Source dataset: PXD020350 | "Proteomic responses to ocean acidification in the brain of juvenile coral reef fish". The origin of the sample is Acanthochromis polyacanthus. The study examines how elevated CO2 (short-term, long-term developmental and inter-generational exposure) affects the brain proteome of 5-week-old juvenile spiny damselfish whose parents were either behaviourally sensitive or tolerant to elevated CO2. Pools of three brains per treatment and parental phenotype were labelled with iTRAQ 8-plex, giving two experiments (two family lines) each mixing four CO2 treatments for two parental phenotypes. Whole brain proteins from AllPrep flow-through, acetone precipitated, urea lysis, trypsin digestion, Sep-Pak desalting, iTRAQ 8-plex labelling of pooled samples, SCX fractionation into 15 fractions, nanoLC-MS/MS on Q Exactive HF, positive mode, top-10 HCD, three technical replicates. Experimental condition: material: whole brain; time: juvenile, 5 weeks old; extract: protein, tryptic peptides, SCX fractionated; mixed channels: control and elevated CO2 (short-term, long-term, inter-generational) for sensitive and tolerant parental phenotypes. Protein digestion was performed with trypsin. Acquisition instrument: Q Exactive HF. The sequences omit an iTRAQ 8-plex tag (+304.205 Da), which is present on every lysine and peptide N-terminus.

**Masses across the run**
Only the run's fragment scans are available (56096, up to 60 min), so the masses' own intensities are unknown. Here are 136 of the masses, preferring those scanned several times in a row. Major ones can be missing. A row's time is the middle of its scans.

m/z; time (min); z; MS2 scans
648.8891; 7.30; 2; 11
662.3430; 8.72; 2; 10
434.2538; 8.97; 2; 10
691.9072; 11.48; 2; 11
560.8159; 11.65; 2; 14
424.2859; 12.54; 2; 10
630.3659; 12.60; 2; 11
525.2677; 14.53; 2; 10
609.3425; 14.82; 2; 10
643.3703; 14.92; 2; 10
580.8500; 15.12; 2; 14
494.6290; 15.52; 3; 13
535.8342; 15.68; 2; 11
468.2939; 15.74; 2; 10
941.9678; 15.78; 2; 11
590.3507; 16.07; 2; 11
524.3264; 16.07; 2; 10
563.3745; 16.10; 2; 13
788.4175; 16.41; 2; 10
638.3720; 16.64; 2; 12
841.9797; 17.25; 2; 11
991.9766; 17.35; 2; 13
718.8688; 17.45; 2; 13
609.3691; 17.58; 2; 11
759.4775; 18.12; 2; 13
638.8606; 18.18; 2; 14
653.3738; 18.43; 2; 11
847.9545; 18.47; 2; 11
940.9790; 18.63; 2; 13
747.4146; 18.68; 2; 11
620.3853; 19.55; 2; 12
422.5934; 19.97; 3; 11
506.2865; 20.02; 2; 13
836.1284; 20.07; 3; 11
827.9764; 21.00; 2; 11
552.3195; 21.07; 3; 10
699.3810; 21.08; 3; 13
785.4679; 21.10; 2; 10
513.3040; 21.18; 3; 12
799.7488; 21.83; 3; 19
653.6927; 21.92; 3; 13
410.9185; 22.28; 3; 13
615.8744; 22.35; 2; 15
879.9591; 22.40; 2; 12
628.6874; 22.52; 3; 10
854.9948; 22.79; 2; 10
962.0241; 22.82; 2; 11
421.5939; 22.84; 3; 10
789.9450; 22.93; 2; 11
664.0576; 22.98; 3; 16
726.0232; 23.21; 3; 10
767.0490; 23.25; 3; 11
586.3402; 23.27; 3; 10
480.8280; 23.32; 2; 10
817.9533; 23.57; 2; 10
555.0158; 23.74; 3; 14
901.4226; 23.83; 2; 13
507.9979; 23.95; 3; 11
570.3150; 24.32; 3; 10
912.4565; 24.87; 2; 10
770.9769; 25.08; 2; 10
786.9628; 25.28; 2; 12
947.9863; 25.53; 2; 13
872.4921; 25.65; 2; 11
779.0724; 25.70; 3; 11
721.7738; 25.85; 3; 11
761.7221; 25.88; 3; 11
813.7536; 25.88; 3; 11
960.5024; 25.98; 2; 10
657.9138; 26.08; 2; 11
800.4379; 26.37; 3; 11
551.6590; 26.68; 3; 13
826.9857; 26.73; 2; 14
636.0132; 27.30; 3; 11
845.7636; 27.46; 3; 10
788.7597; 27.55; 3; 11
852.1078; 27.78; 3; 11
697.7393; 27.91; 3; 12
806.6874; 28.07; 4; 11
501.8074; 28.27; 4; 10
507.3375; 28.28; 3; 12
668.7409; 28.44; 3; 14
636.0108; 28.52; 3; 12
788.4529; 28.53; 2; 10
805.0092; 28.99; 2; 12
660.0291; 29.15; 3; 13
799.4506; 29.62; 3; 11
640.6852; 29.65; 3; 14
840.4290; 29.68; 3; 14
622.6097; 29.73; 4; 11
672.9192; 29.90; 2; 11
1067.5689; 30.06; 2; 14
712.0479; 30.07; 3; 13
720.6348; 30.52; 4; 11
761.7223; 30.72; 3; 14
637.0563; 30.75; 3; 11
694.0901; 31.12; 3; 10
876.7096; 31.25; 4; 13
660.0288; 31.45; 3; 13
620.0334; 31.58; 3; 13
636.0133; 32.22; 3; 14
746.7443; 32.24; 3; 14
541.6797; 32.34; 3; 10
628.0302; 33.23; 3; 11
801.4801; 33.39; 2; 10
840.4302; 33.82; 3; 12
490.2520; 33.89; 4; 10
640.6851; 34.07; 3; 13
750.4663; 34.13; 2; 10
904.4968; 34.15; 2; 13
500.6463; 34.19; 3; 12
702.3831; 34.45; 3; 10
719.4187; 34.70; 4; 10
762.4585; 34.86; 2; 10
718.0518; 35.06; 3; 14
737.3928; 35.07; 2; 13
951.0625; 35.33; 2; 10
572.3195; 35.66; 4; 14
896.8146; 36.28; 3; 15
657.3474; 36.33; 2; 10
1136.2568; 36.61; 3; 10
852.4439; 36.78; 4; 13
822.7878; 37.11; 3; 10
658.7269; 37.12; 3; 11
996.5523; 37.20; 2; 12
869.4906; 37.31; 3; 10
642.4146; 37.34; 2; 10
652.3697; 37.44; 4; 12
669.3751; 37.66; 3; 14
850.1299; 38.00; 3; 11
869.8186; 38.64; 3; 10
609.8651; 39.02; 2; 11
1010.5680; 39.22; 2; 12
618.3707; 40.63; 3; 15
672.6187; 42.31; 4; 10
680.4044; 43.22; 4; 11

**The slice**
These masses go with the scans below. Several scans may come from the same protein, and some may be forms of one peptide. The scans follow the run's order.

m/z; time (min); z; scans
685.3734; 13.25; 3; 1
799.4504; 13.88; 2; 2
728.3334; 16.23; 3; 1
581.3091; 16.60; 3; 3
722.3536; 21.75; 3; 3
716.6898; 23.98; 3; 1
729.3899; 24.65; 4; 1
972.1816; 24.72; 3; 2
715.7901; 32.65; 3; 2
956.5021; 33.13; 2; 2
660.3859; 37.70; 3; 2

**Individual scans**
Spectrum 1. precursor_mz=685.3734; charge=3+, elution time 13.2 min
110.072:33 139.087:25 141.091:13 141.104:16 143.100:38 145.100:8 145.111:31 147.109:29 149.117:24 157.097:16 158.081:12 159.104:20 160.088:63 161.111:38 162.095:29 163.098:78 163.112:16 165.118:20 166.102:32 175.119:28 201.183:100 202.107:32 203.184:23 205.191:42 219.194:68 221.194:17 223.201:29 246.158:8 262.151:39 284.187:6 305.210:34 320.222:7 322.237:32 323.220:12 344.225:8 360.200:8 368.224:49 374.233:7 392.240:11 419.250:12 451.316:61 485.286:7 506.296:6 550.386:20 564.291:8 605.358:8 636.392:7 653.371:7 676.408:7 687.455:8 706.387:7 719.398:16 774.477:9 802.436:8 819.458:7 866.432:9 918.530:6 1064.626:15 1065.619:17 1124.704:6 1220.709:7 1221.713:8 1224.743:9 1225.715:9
Peptide: NSVNM[Oxidation]PGM[Oxidation]LSHVK
Confidence in the match: probable
Peaks accounted for:
451.316 y1
550.386 y2
687.455 y3
344.225 y3 2+
774.477 y4
419.250 b1
506.296 b2
605.358 b3
719.398 b4
866.432 b5
802.436 b5-CH4SO
110.072 immonium H
305.210 tag ion

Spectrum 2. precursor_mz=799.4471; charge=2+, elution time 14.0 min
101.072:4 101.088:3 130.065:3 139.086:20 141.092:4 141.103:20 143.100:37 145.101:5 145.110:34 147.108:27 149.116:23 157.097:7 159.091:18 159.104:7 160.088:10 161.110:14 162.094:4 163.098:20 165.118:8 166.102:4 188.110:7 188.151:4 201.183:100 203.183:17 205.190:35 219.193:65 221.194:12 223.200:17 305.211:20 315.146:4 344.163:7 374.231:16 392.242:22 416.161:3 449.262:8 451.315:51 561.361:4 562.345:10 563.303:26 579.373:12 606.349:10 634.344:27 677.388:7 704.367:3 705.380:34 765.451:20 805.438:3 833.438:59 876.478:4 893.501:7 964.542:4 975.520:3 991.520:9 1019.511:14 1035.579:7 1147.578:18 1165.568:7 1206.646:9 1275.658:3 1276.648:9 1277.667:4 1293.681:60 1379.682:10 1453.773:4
Peptide: SGNAAQWQK
Confidence in the match: confident
Peaks accounted for:
451.315 y1
579.373 y2
765.451 y3
893.501 y4
964.542 y5
1035.579 y6
1206.646 y8
392.242 b1
449.262 b2
563.303 b3
634.344 b4
705.380 b5
833.438 b6
1019.511 b7
1147.578 b8
561.361 y2-H2O
562.345 y2-NH3
876.478 y4-NH3
606.349 a4
677.388 a5
805.438 a6
991.520 a7
101.072 immonium Q
159.091 immonium W
305.211 tag ion

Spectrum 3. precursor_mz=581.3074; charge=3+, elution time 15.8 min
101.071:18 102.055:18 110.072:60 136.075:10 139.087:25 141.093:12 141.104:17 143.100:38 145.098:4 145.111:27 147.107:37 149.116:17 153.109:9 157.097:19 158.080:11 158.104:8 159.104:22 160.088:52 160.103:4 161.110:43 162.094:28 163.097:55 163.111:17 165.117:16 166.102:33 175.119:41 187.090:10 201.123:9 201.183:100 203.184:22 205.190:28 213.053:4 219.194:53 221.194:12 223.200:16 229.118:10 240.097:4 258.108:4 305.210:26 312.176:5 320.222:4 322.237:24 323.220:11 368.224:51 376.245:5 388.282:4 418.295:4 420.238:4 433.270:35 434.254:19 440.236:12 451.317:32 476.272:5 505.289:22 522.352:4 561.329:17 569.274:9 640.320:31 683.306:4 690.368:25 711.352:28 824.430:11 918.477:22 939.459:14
Peptide: QQELDLAAEQHR
Confidence in the match: confident
Peaks accounted for:
175.119 y1
312.176 y2
440.236 y3
569.274 y4
640.320 y5
711.352 y6
824.430 y7
939.459 y8
433.270 b1
561.329 b2
690.368 b3
918.477 b5
101.071 immonium Q
102.055 immonium E
110.072 immonium H
305.210 tag ion

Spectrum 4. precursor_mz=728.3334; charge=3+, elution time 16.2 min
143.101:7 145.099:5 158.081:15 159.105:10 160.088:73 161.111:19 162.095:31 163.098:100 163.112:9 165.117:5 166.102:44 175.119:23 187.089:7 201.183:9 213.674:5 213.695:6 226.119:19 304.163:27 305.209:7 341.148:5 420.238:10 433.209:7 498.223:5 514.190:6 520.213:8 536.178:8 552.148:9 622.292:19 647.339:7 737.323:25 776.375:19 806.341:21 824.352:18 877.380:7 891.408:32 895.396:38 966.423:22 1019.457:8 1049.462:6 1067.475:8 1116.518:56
Peptide: DSDDSAATPQDETLEER
Confidence in the match: confident
Peaks accounted for:
175.119 y1
304.163 y2
433.209 y3
647.339 y5
776.375 y6
891.408 y7
1019.457 y8
1116.518 y9
420.238 b1
622.292 b3
737.323 b4
824.352 b5
895.396 b6
966.423 b7
1067.475 b8
806.341 b5-H2O
877.380 b6-H2O
1049.462 b8-H2O
226.119 int. PQ

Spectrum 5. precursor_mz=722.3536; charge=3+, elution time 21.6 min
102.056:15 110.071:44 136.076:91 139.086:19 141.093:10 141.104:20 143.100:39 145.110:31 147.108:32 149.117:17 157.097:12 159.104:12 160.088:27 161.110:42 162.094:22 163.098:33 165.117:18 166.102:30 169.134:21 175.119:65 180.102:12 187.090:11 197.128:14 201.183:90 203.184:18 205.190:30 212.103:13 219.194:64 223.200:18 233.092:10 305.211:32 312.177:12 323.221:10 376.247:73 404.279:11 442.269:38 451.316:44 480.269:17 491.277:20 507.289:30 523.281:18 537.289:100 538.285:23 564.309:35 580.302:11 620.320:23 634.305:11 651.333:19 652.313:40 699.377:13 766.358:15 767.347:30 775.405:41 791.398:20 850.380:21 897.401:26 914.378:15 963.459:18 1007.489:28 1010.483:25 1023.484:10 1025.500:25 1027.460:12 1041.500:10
Peptide: AMGPNYSIIM[Oxidation]DN[Deamidated]GPAHR
Confidence in the match: confident
Peaks accounted for:
175.119 y1
312.177 y2
480.269 y4
537.289 y5
652.313 y6
767.347 y7
914.378 y8
1027.460 y9
376.247 b1
507.289 b2
564.309 b3
775.405 b5
1025.500 b7
850.380 y8-CH4SO
963.459 y9-CH4SO
1007.489 b7-H2O
110.071 immonium H
136.076 immonium Y
305.211 tag ion

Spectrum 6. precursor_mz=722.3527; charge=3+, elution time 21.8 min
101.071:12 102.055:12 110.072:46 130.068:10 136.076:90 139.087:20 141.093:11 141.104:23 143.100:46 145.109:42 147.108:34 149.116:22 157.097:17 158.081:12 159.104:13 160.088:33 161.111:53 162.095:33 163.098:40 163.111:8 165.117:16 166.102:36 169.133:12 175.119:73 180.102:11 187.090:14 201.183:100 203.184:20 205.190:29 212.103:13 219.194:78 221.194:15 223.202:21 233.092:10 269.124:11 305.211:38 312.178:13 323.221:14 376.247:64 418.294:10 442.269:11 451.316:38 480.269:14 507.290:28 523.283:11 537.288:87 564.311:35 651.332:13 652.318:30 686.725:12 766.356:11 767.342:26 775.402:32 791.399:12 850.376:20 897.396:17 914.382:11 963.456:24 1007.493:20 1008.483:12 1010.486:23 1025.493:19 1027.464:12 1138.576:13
The same precursor as scan 5 and at about the same time. Shared peaks include that scan's y1, y2, y4, y5, y6, y7, y8 and y9.
Peptide: AMGPNYSIIM[Oxidation]DN[Deamidated]GPAHR
Confidence in the match: confident
Peaks accounted for:
175.119 y1
312.178 y2
480.269 y4
537.288 y5
652.318 y6
767.342 y7
914.382 y8
1027.464 y9
376.247 b1
507.290 b2
564.311 b3
775.402 b5
1025.493 b7
1138.576 b8
850.376 y8-CH4SO
1007.493 b7-H2O
1008.483 b7-NH3
269.124 int. GPN
110.072 immonium H
136.076 immonium Y
305.211 tag ion

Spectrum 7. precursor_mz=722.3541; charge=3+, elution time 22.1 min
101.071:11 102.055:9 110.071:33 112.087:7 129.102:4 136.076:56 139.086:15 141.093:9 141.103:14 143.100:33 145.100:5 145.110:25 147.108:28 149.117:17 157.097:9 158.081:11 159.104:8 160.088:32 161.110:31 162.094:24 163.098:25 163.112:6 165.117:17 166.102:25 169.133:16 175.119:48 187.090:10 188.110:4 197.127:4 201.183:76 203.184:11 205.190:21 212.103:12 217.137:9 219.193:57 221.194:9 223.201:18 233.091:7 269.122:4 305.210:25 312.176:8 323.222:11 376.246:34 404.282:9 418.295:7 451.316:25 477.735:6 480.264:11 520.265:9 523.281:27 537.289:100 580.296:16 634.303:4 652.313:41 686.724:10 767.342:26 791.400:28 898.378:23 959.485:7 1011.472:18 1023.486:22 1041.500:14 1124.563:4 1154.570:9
Same precursor as scan 5. A modification may sit on another residue here, which would move the fragments between the two sites. The peaks in common include that scan's b1, y1, y2, y4, y5, y6 and y7.
Peptide: AM[Oxidation]GPNYSIIMDN[Deamidated]GPAHR
Confidence in the match: confident
Peaks accounted for:
175.119 y1
312.176 y2
480.264 y4
537.289 y5
652.313 y6
767.342 y7
898.378 y8
1011.472 y9
1124.563 y10
376.246 b1
523.281 b2
580.296 b3
791.400 b5
1041.500 b7
1154.570 b8
520.265 y5-NH3
1023.486 b7-H2O
212.103 int. PN
269.122 int. GPN
110.071 immonium H
112.087 immonium R-NH3
136.076 immonium Y
305.210 tag ion

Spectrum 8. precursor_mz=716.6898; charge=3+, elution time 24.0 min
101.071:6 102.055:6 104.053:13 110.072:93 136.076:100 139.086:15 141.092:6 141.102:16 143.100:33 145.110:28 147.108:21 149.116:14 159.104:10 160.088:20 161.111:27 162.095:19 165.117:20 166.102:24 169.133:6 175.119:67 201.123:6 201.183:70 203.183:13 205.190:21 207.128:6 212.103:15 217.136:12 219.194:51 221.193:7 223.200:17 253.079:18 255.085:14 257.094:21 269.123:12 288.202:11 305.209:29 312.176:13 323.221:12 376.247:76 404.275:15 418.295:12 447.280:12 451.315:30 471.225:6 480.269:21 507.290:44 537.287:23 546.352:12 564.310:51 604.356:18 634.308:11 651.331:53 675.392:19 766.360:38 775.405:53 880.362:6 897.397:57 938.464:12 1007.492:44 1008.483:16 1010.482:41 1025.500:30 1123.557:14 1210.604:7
Compared with scan 6, this peptide measures about 16.99 Da lighter. Recurring here: that scan's b2, b3, b5, b7, y1, y2, y4 and y5. Shifted by that mass: scan 6's y8 to 897.397, y9 to 1010.482.
Peptide: AMGPNYSIIMDNGPAHR
Confidence in the match: confident
Peaks accounted for:
175.119 y1
312.176 y2
480.269 y4
537.287 y5
651.331 y6
766.360 y7
897.397 y8
1010.482 y9
1123.557 y10
1210.604 y11
376.247 b1
507.290 b2
564.310 b3
775.405 b5
938.464 b6
1025.500 b7
634.308 y6-NH3
880.362 y8-NH3
1007.492 b7-H2O
1008.483 b7-NH3
201.123 int. SI
212.103 int. PN
269.123 int. GPN
104.053 immonium M
110.072 immonium H
136.076 immonium Y
305.209 tag ion

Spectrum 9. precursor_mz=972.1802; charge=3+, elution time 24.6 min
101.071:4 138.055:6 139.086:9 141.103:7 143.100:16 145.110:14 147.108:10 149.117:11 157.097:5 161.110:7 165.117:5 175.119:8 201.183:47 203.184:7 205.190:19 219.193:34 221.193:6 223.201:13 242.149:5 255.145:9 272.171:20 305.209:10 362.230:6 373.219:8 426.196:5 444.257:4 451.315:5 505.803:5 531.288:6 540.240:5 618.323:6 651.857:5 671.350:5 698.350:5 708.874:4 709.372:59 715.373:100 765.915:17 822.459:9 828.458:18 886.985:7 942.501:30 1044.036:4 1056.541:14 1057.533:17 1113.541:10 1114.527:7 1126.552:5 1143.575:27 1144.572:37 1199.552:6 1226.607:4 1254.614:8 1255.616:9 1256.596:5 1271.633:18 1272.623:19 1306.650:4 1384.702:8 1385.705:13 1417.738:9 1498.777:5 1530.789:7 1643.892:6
Peptide: GKSEYEDILQSNNLPSSATPR
Confidence in the match: confident
Peaks accounted for:
175.119 y1
272.171 y2
373.219 y3
444.257 y4
531.288 y5
618.323 y6
715.373 y7
828.458 y8
942.501 y9
1056.541 y10
1143.575 y11
1271.633 y12
1384.702 y13
362.230 b1
505.803 b4 2+
651.857 b6 2+
1417.738 b7
709.372 b7 2+
765.915 b8 2+
1643.892 b9
822.459 b9 2+
1044.036 b13 2+
255.145 y2-NH3
698.350 y7-NH3
1126.552 y11-NH3
1254.614 y12-NH3
242.149 int. LQ
101.071 immonium Q
305.209 tag ion
1144.572 y11 13C
1255.616 y12-NH3 13C
1385.705 y13 13C

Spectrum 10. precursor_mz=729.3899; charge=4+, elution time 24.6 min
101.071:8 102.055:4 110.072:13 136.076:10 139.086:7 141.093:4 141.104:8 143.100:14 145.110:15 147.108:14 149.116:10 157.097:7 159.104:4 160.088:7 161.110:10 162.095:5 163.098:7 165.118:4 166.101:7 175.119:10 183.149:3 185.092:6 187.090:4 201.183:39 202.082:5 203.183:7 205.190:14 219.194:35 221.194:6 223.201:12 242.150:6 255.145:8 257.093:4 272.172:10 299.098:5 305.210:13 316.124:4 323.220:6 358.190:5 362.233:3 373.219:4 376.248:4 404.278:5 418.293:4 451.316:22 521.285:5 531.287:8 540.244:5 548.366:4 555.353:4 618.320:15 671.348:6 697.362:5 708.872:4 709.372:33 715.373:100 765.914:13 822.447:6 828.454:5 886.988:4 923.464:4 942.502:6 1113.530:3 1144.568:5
The same neutral mass as scan 9, in a different charge state and at about the same time. The peaks in common include that scan's y1, y2, y3, y5, y6, y7, y8 and y9.
Peptide: GKSEYEDILQSNNLPSSATPR
Confidence in the match: confident
Peaks accounted for:
175.119 y1
272.172 y2
373.219 y3
531.287 y5
618.320 y6
715.373 y7
358.190 y7 2+
828.454 y8
942.502 y9
362.233 b1
709.372 b7 2+
765.914 b8 2+
822.447 b9 2+
255.145 y2-NH3
697.362 y7-H2O
316.124 int. SNN
101.071 immonium Q
102.055 immonium E
136.076 immonium Y
305.210 tag ion

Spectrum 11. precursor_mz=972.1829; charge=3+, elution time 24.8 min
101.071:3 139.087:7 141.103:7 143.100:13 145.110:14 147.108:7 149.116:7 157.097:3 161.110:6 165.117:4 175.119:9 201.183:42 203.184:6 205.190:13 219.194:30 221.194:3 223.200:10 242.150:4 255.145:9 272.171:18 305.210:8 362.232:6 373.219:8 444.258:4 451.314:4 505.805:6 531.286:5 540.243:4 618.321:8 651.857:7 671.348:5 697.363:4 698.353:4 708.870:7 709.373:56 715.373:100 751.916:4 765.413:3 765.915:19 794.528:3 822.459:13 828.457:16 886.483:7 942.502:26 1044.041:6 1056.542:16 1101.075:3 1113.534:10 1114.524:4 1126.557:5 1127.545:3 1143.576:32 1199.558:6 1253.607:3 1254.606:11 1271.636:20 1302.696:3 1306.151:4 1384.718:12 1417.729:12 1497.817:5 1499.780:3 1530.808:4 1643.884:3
The same neutral mass as scan 10, in a different charge state and at about the same time. Shared peaks include that scan's y1, y2, y3, y5, y6, y7, y8 and y9.
Peptide: GKSEYEDILQSNNLPSSATPR
Confidence in the match: confident
Peaks accounted for:
175.119 y1
272.171 y2
373.219 y3
444.258 y4
531.286 y5
618.321 y6
715.373 y7
828.457 y8
942.502 y9
1056.542 y10
1143.576 y11
1271.636 y12
1384.718 y13
1497.817 y14
362.232 b1
794.528 b2
505.805 b4 2+
1302.696 b6
651.857 b6 2+
1417.729 b7
709.373 b7 2+
1530.808 b8
765.915 b8 2+
1643.884 b9
822.459 b9 2+
886.483 b10 2+
1044.041 b13 2+
255.145 y2-NH3
697.363 y7-H2O
698.353 y7-NH3
1126.557 y11-NH3
1253.607 y12-H2O
1254.606 y12-NH3
242.150 int. LQ
101.071 immonium Q
305.210 tag ion

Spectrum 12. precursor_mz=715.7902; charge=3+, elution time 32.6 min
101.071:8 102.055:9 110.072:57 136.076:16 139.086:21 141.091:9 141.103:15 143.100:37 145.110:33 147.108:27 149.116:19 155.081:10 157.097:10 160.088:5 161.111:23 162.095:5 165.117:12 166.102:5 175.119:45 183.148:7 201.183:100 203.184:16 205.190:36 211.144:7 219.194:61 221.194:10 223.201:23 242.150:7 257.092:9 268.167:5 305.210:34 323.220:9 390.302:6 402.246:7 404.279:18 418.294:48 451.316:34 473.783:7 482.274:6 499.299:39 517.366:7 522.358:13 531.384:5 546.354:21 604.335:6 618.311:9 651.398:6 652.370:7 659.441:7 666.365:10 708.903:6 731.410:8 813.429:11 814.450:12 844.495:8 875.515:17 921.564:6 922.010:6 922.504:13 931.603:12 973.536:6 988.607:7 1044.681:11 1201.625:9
Peptide: LQITDLLIKPVQR
Confidence in the match: confident
Peaks accounted for:
175.119 y1
402.246 y3
499.299 y4
931.603 y5
1044.681 y6
418.294 b1
546.354 b2
659.441 b3
875.515 b5
988.607 b6
482.274 y4-NH3
390.302 a1
101.071 immonium Q

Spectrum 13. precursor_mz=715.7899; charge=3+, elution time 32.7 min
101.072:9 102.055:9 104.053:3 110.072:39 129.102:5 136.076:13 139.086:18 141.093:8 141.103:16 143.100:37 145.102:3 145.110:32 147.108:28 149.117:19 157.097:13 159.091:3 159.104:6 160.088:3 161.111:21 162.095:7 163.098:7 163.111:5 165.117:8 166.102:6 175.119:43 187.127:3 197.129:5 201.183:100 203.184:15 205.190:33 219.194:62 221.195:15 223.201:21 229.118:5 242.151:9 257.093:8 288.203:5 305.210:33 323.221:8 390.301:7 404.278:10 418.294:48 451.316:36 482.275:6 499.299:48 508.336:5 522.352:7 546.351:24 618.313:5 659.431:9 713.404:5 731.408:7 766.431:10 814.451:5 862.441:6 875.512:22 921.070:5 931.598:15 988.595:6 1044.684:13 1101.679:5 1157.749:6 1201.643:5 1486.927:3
The same precursor as scan 12 and at about the same time. Shared peaks include scan 12's b2, b3, b5, b6, y1, y4, y5 and y6.
Peptide: LQITDLLIKPVQR
Confidence in the match: confident
Peaks accounted for:
175.119 y1
499.299 y4
931.598 y5
1044.684 y6
1157.749 y7
1486.927 y10
418.294 b1
546.351 b2
659.431 b3
875.512 b5
988.595 b6
1101.679 b7
482.275 y4-NH3
390.301 a1
101.072 immonium Q
305.210 tag ion

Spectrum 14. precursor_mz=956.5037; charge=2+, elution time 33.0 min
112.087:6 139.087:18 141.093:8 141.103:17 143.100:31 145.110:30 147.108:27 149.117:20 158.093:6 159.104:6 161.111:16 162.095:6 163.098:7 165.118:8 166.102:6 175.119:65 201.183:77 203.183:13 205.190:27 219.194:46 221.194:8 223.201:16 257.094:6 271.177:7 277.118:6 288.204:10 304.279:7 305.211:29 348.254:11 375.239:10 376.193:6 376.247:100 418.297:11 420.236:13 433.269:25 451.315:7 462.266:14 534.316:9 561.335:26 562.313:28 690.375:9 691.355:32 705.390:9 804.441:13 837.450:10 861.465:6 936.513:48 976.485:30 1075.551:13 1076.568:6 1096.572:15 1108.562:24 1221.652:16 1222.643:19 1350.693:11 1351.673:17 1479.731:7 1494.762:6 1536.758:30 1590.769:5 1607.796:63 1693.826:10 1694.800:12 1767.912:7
Peptide: AGEELGDVFEVSSIR
Confidence in the match: confident
Peaks accounted for:
175.119 y1
288.204 y2
375.239 y3
462.266 y4
561.335 y5
690.375 y6
837.450 y7
936.513 y8
1108.562 y10
1221.652 y11
1350.693 y12
1479.731 y13
1536.758 y14
376.247 b1
433.269 b2
562.313 b3
691.355 b4
804.441 b5
861.465 b6
976.485 b7
1075.551 b8
1222.643 b9
1351.673 b10
158.093 y1-NH3
271.177 y2-NH3
348.254 a1
534.316 a3
277.118 int. FE
112.087 immonium R-NH3
305.211 tag ion

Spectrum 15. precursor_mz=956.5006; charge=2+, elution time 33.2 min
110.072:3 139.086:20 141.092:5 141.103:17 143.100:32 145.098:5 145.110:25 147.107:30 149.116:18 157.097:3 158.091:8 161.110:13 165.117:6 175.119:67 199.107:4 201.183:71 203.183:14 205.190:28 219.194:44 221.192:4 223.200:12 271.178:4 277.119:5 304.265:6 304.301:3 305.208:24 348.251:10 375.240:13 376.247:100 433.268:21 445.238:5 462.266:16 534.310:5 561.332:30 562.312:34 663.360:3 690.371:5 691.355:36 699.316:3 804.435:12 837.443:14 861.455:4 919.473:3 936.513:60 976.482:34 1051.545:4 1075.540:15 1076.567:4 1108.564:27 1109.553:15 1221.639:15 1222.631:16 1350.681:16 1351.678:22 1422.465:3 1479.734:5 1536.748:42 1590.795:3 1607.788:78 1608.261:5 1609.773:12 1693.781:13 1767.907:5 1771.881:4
The same precursor as scan 14 and at about the same time. Shared peaks include scan 14's y6, y7, y8, y10, y11, y12, y13 and y14.
Peptide: AGEELGDVFEVSSIR
Confidence in the match: confident
Peaks accounted for:
175.119 y1
375.240 y3
462.266 y4
561.332 y5
690.371 y6
837.443 y7
936.513 y8
1051.545 y9
1108.564 y10
1221.639 y11
1350.681 y12
1479.734 y13
1536.748 y14
376.247 b1
433.268 b2
562.312 b3
691.355 b4
804.435 b5
861.455 b6
976.482 b7
1075.540 b8
1222.631 b9
1351.678 b10
158.091 y1-NH3
271.178 y2-NH3
445.238 y4-NH3
919.473 y8-NH3
348.251 a1
534.310 a3
663.360 a4
277.119 int. FE

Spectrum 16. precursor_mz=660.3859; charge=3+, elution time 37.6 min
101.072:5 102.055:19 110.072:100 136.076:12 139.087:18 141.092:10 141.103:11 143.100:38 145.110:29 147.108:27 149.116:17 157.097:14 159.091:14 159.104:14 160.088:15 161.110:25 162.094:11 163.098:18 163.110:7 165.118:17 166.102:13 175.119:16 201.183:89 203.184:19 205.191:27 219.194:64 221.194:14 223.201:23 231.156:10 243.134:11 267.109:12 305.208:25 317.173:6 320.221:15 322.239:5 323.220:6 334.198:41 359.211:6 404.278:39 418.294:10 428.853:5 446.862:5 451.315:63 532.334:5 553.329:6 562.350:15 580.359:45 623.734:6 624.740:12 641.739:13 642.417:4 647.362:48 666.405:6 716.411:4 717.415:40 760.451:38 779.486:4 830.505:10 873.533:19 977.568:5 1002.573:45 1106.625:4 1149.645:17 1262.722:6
Peptide: VQDLLEFLHEK
Confidence in the match: confident
Peaks accounted for:
451.315 y1
580.359 y2
717.415 y3
359.211 y3 2+
830.505 y4
977.568 y5
1106.625 y6
404.278 b1
532.334 b2
647.362 b3
760.451 b4
873.533 b5
1002.573 b6
1149.645 b7
1262.722 b8
562.350 y2-H2O
101.072 immonium Q
102.055 immonium E
110.072 immonium H

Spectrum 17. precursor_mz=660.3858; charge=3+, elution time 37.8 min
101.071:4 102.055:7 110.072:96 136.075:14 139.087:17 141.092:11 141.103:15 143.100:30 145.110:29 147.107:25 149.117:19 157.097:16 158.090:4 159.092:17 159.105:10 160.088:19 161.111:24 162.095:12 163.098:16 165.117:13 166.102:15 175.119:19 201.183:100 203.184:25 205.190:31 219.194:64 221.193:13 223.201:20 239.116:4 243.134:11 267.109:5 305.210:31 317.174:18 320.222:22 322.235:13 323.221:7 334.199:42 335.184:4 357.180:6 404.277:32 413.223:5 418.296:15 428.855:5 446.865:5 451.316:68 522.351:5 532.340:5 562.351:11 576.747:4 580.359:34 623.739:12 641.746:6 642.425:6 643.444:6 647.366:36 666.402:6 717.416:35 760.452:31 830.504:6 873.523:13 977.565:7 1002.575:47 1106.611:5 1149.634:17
The same precursor as scan 16 and at about the same time. The peaks in common include that scan's b6, b7, y1, y2, y3, y4, y5 and y6.
Peptide: VQDLLEFLHEK
Confidence in the match: confident
Peaks accounted for:
451.316 y1
580.359 y2
717.416 y3
830.504 y4
977.565 y5
1106.611 y6
404.277 b1
532.340 b2
647.366 b3
760.452 b4
873.523 b5
1002.575 b6
1149.634 b7
562.351 y2-H2O
101.071 immonium Q
102.055 immonium E
110.072 immonium H
305.210 tag ion

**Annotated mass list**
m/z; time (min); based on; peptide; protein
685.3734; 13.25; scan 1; NSVNM[Oxidation]PGM[Oxidation]LSHVK; non-specific serine/threonine protein kinase (A0A3Q1H3I0)
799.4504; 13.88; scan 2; SGNAAQWQK; Zgc:152830 (A0A3Q1FQX3)
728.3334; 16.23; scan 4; DSDDSAATPQDETLEER; non-specific serine/threonine protein kinase (A0A3Q1H3I0)
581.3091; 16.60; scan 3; QQELDLAAEQHR; non-specific serine/threonine protein kinase (A0A3Q1H3I0)
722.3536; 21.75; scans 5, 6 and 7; AM[Oxidation]GPNYSIIMDN[Deamidated]GPAHR; Zgc:152830 (A0A3Q1FQX3)
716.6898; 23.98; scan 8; AMGPNYSIIMDNGPAHR; Zgc:152830 (A0A3Q1FQX3)
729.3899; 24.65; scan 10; GKSEYEDILQSNNLPSSATPR; Zgc:152830 (A0A3Q1FQX3)
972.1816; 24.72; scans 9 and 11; GKSEYEDILQSNNLPSSATPR; Zgc:152830 (A0A3Q1FQX3)
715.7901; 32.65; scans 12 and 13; LQITDLLIKPVQR; non-specific serine/threonine protein kinase (A0A3Q1H3I0)
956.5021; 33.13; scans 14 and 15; AGEELGDVFEVSSIR; Zgc:152830 (A0A3Q1FQX3)
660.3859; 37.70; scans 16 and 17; VQDLLEFLHEK; non-specific serine/threonine protein kinase (A0A3Q1H3I0)

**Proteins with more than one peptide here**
- Scans 1, 3, 4, 12, 13, 16 and 17: 5 peptides of non-specific serine/threonine protein kinase (A0A3Q1H3I0). These scans cover residues 860-882, 1073-1085, 1799-1815 and 2073-2085 of its 3057 residues.
- Scans 2, 5, 6, 7, 8, 9, 10, 11, 14 and 15: 4 peptides of Zgc:152830 (A0A3Q1FQX3). These scans cover residues 386-426 and 435-455 of its 517 residues.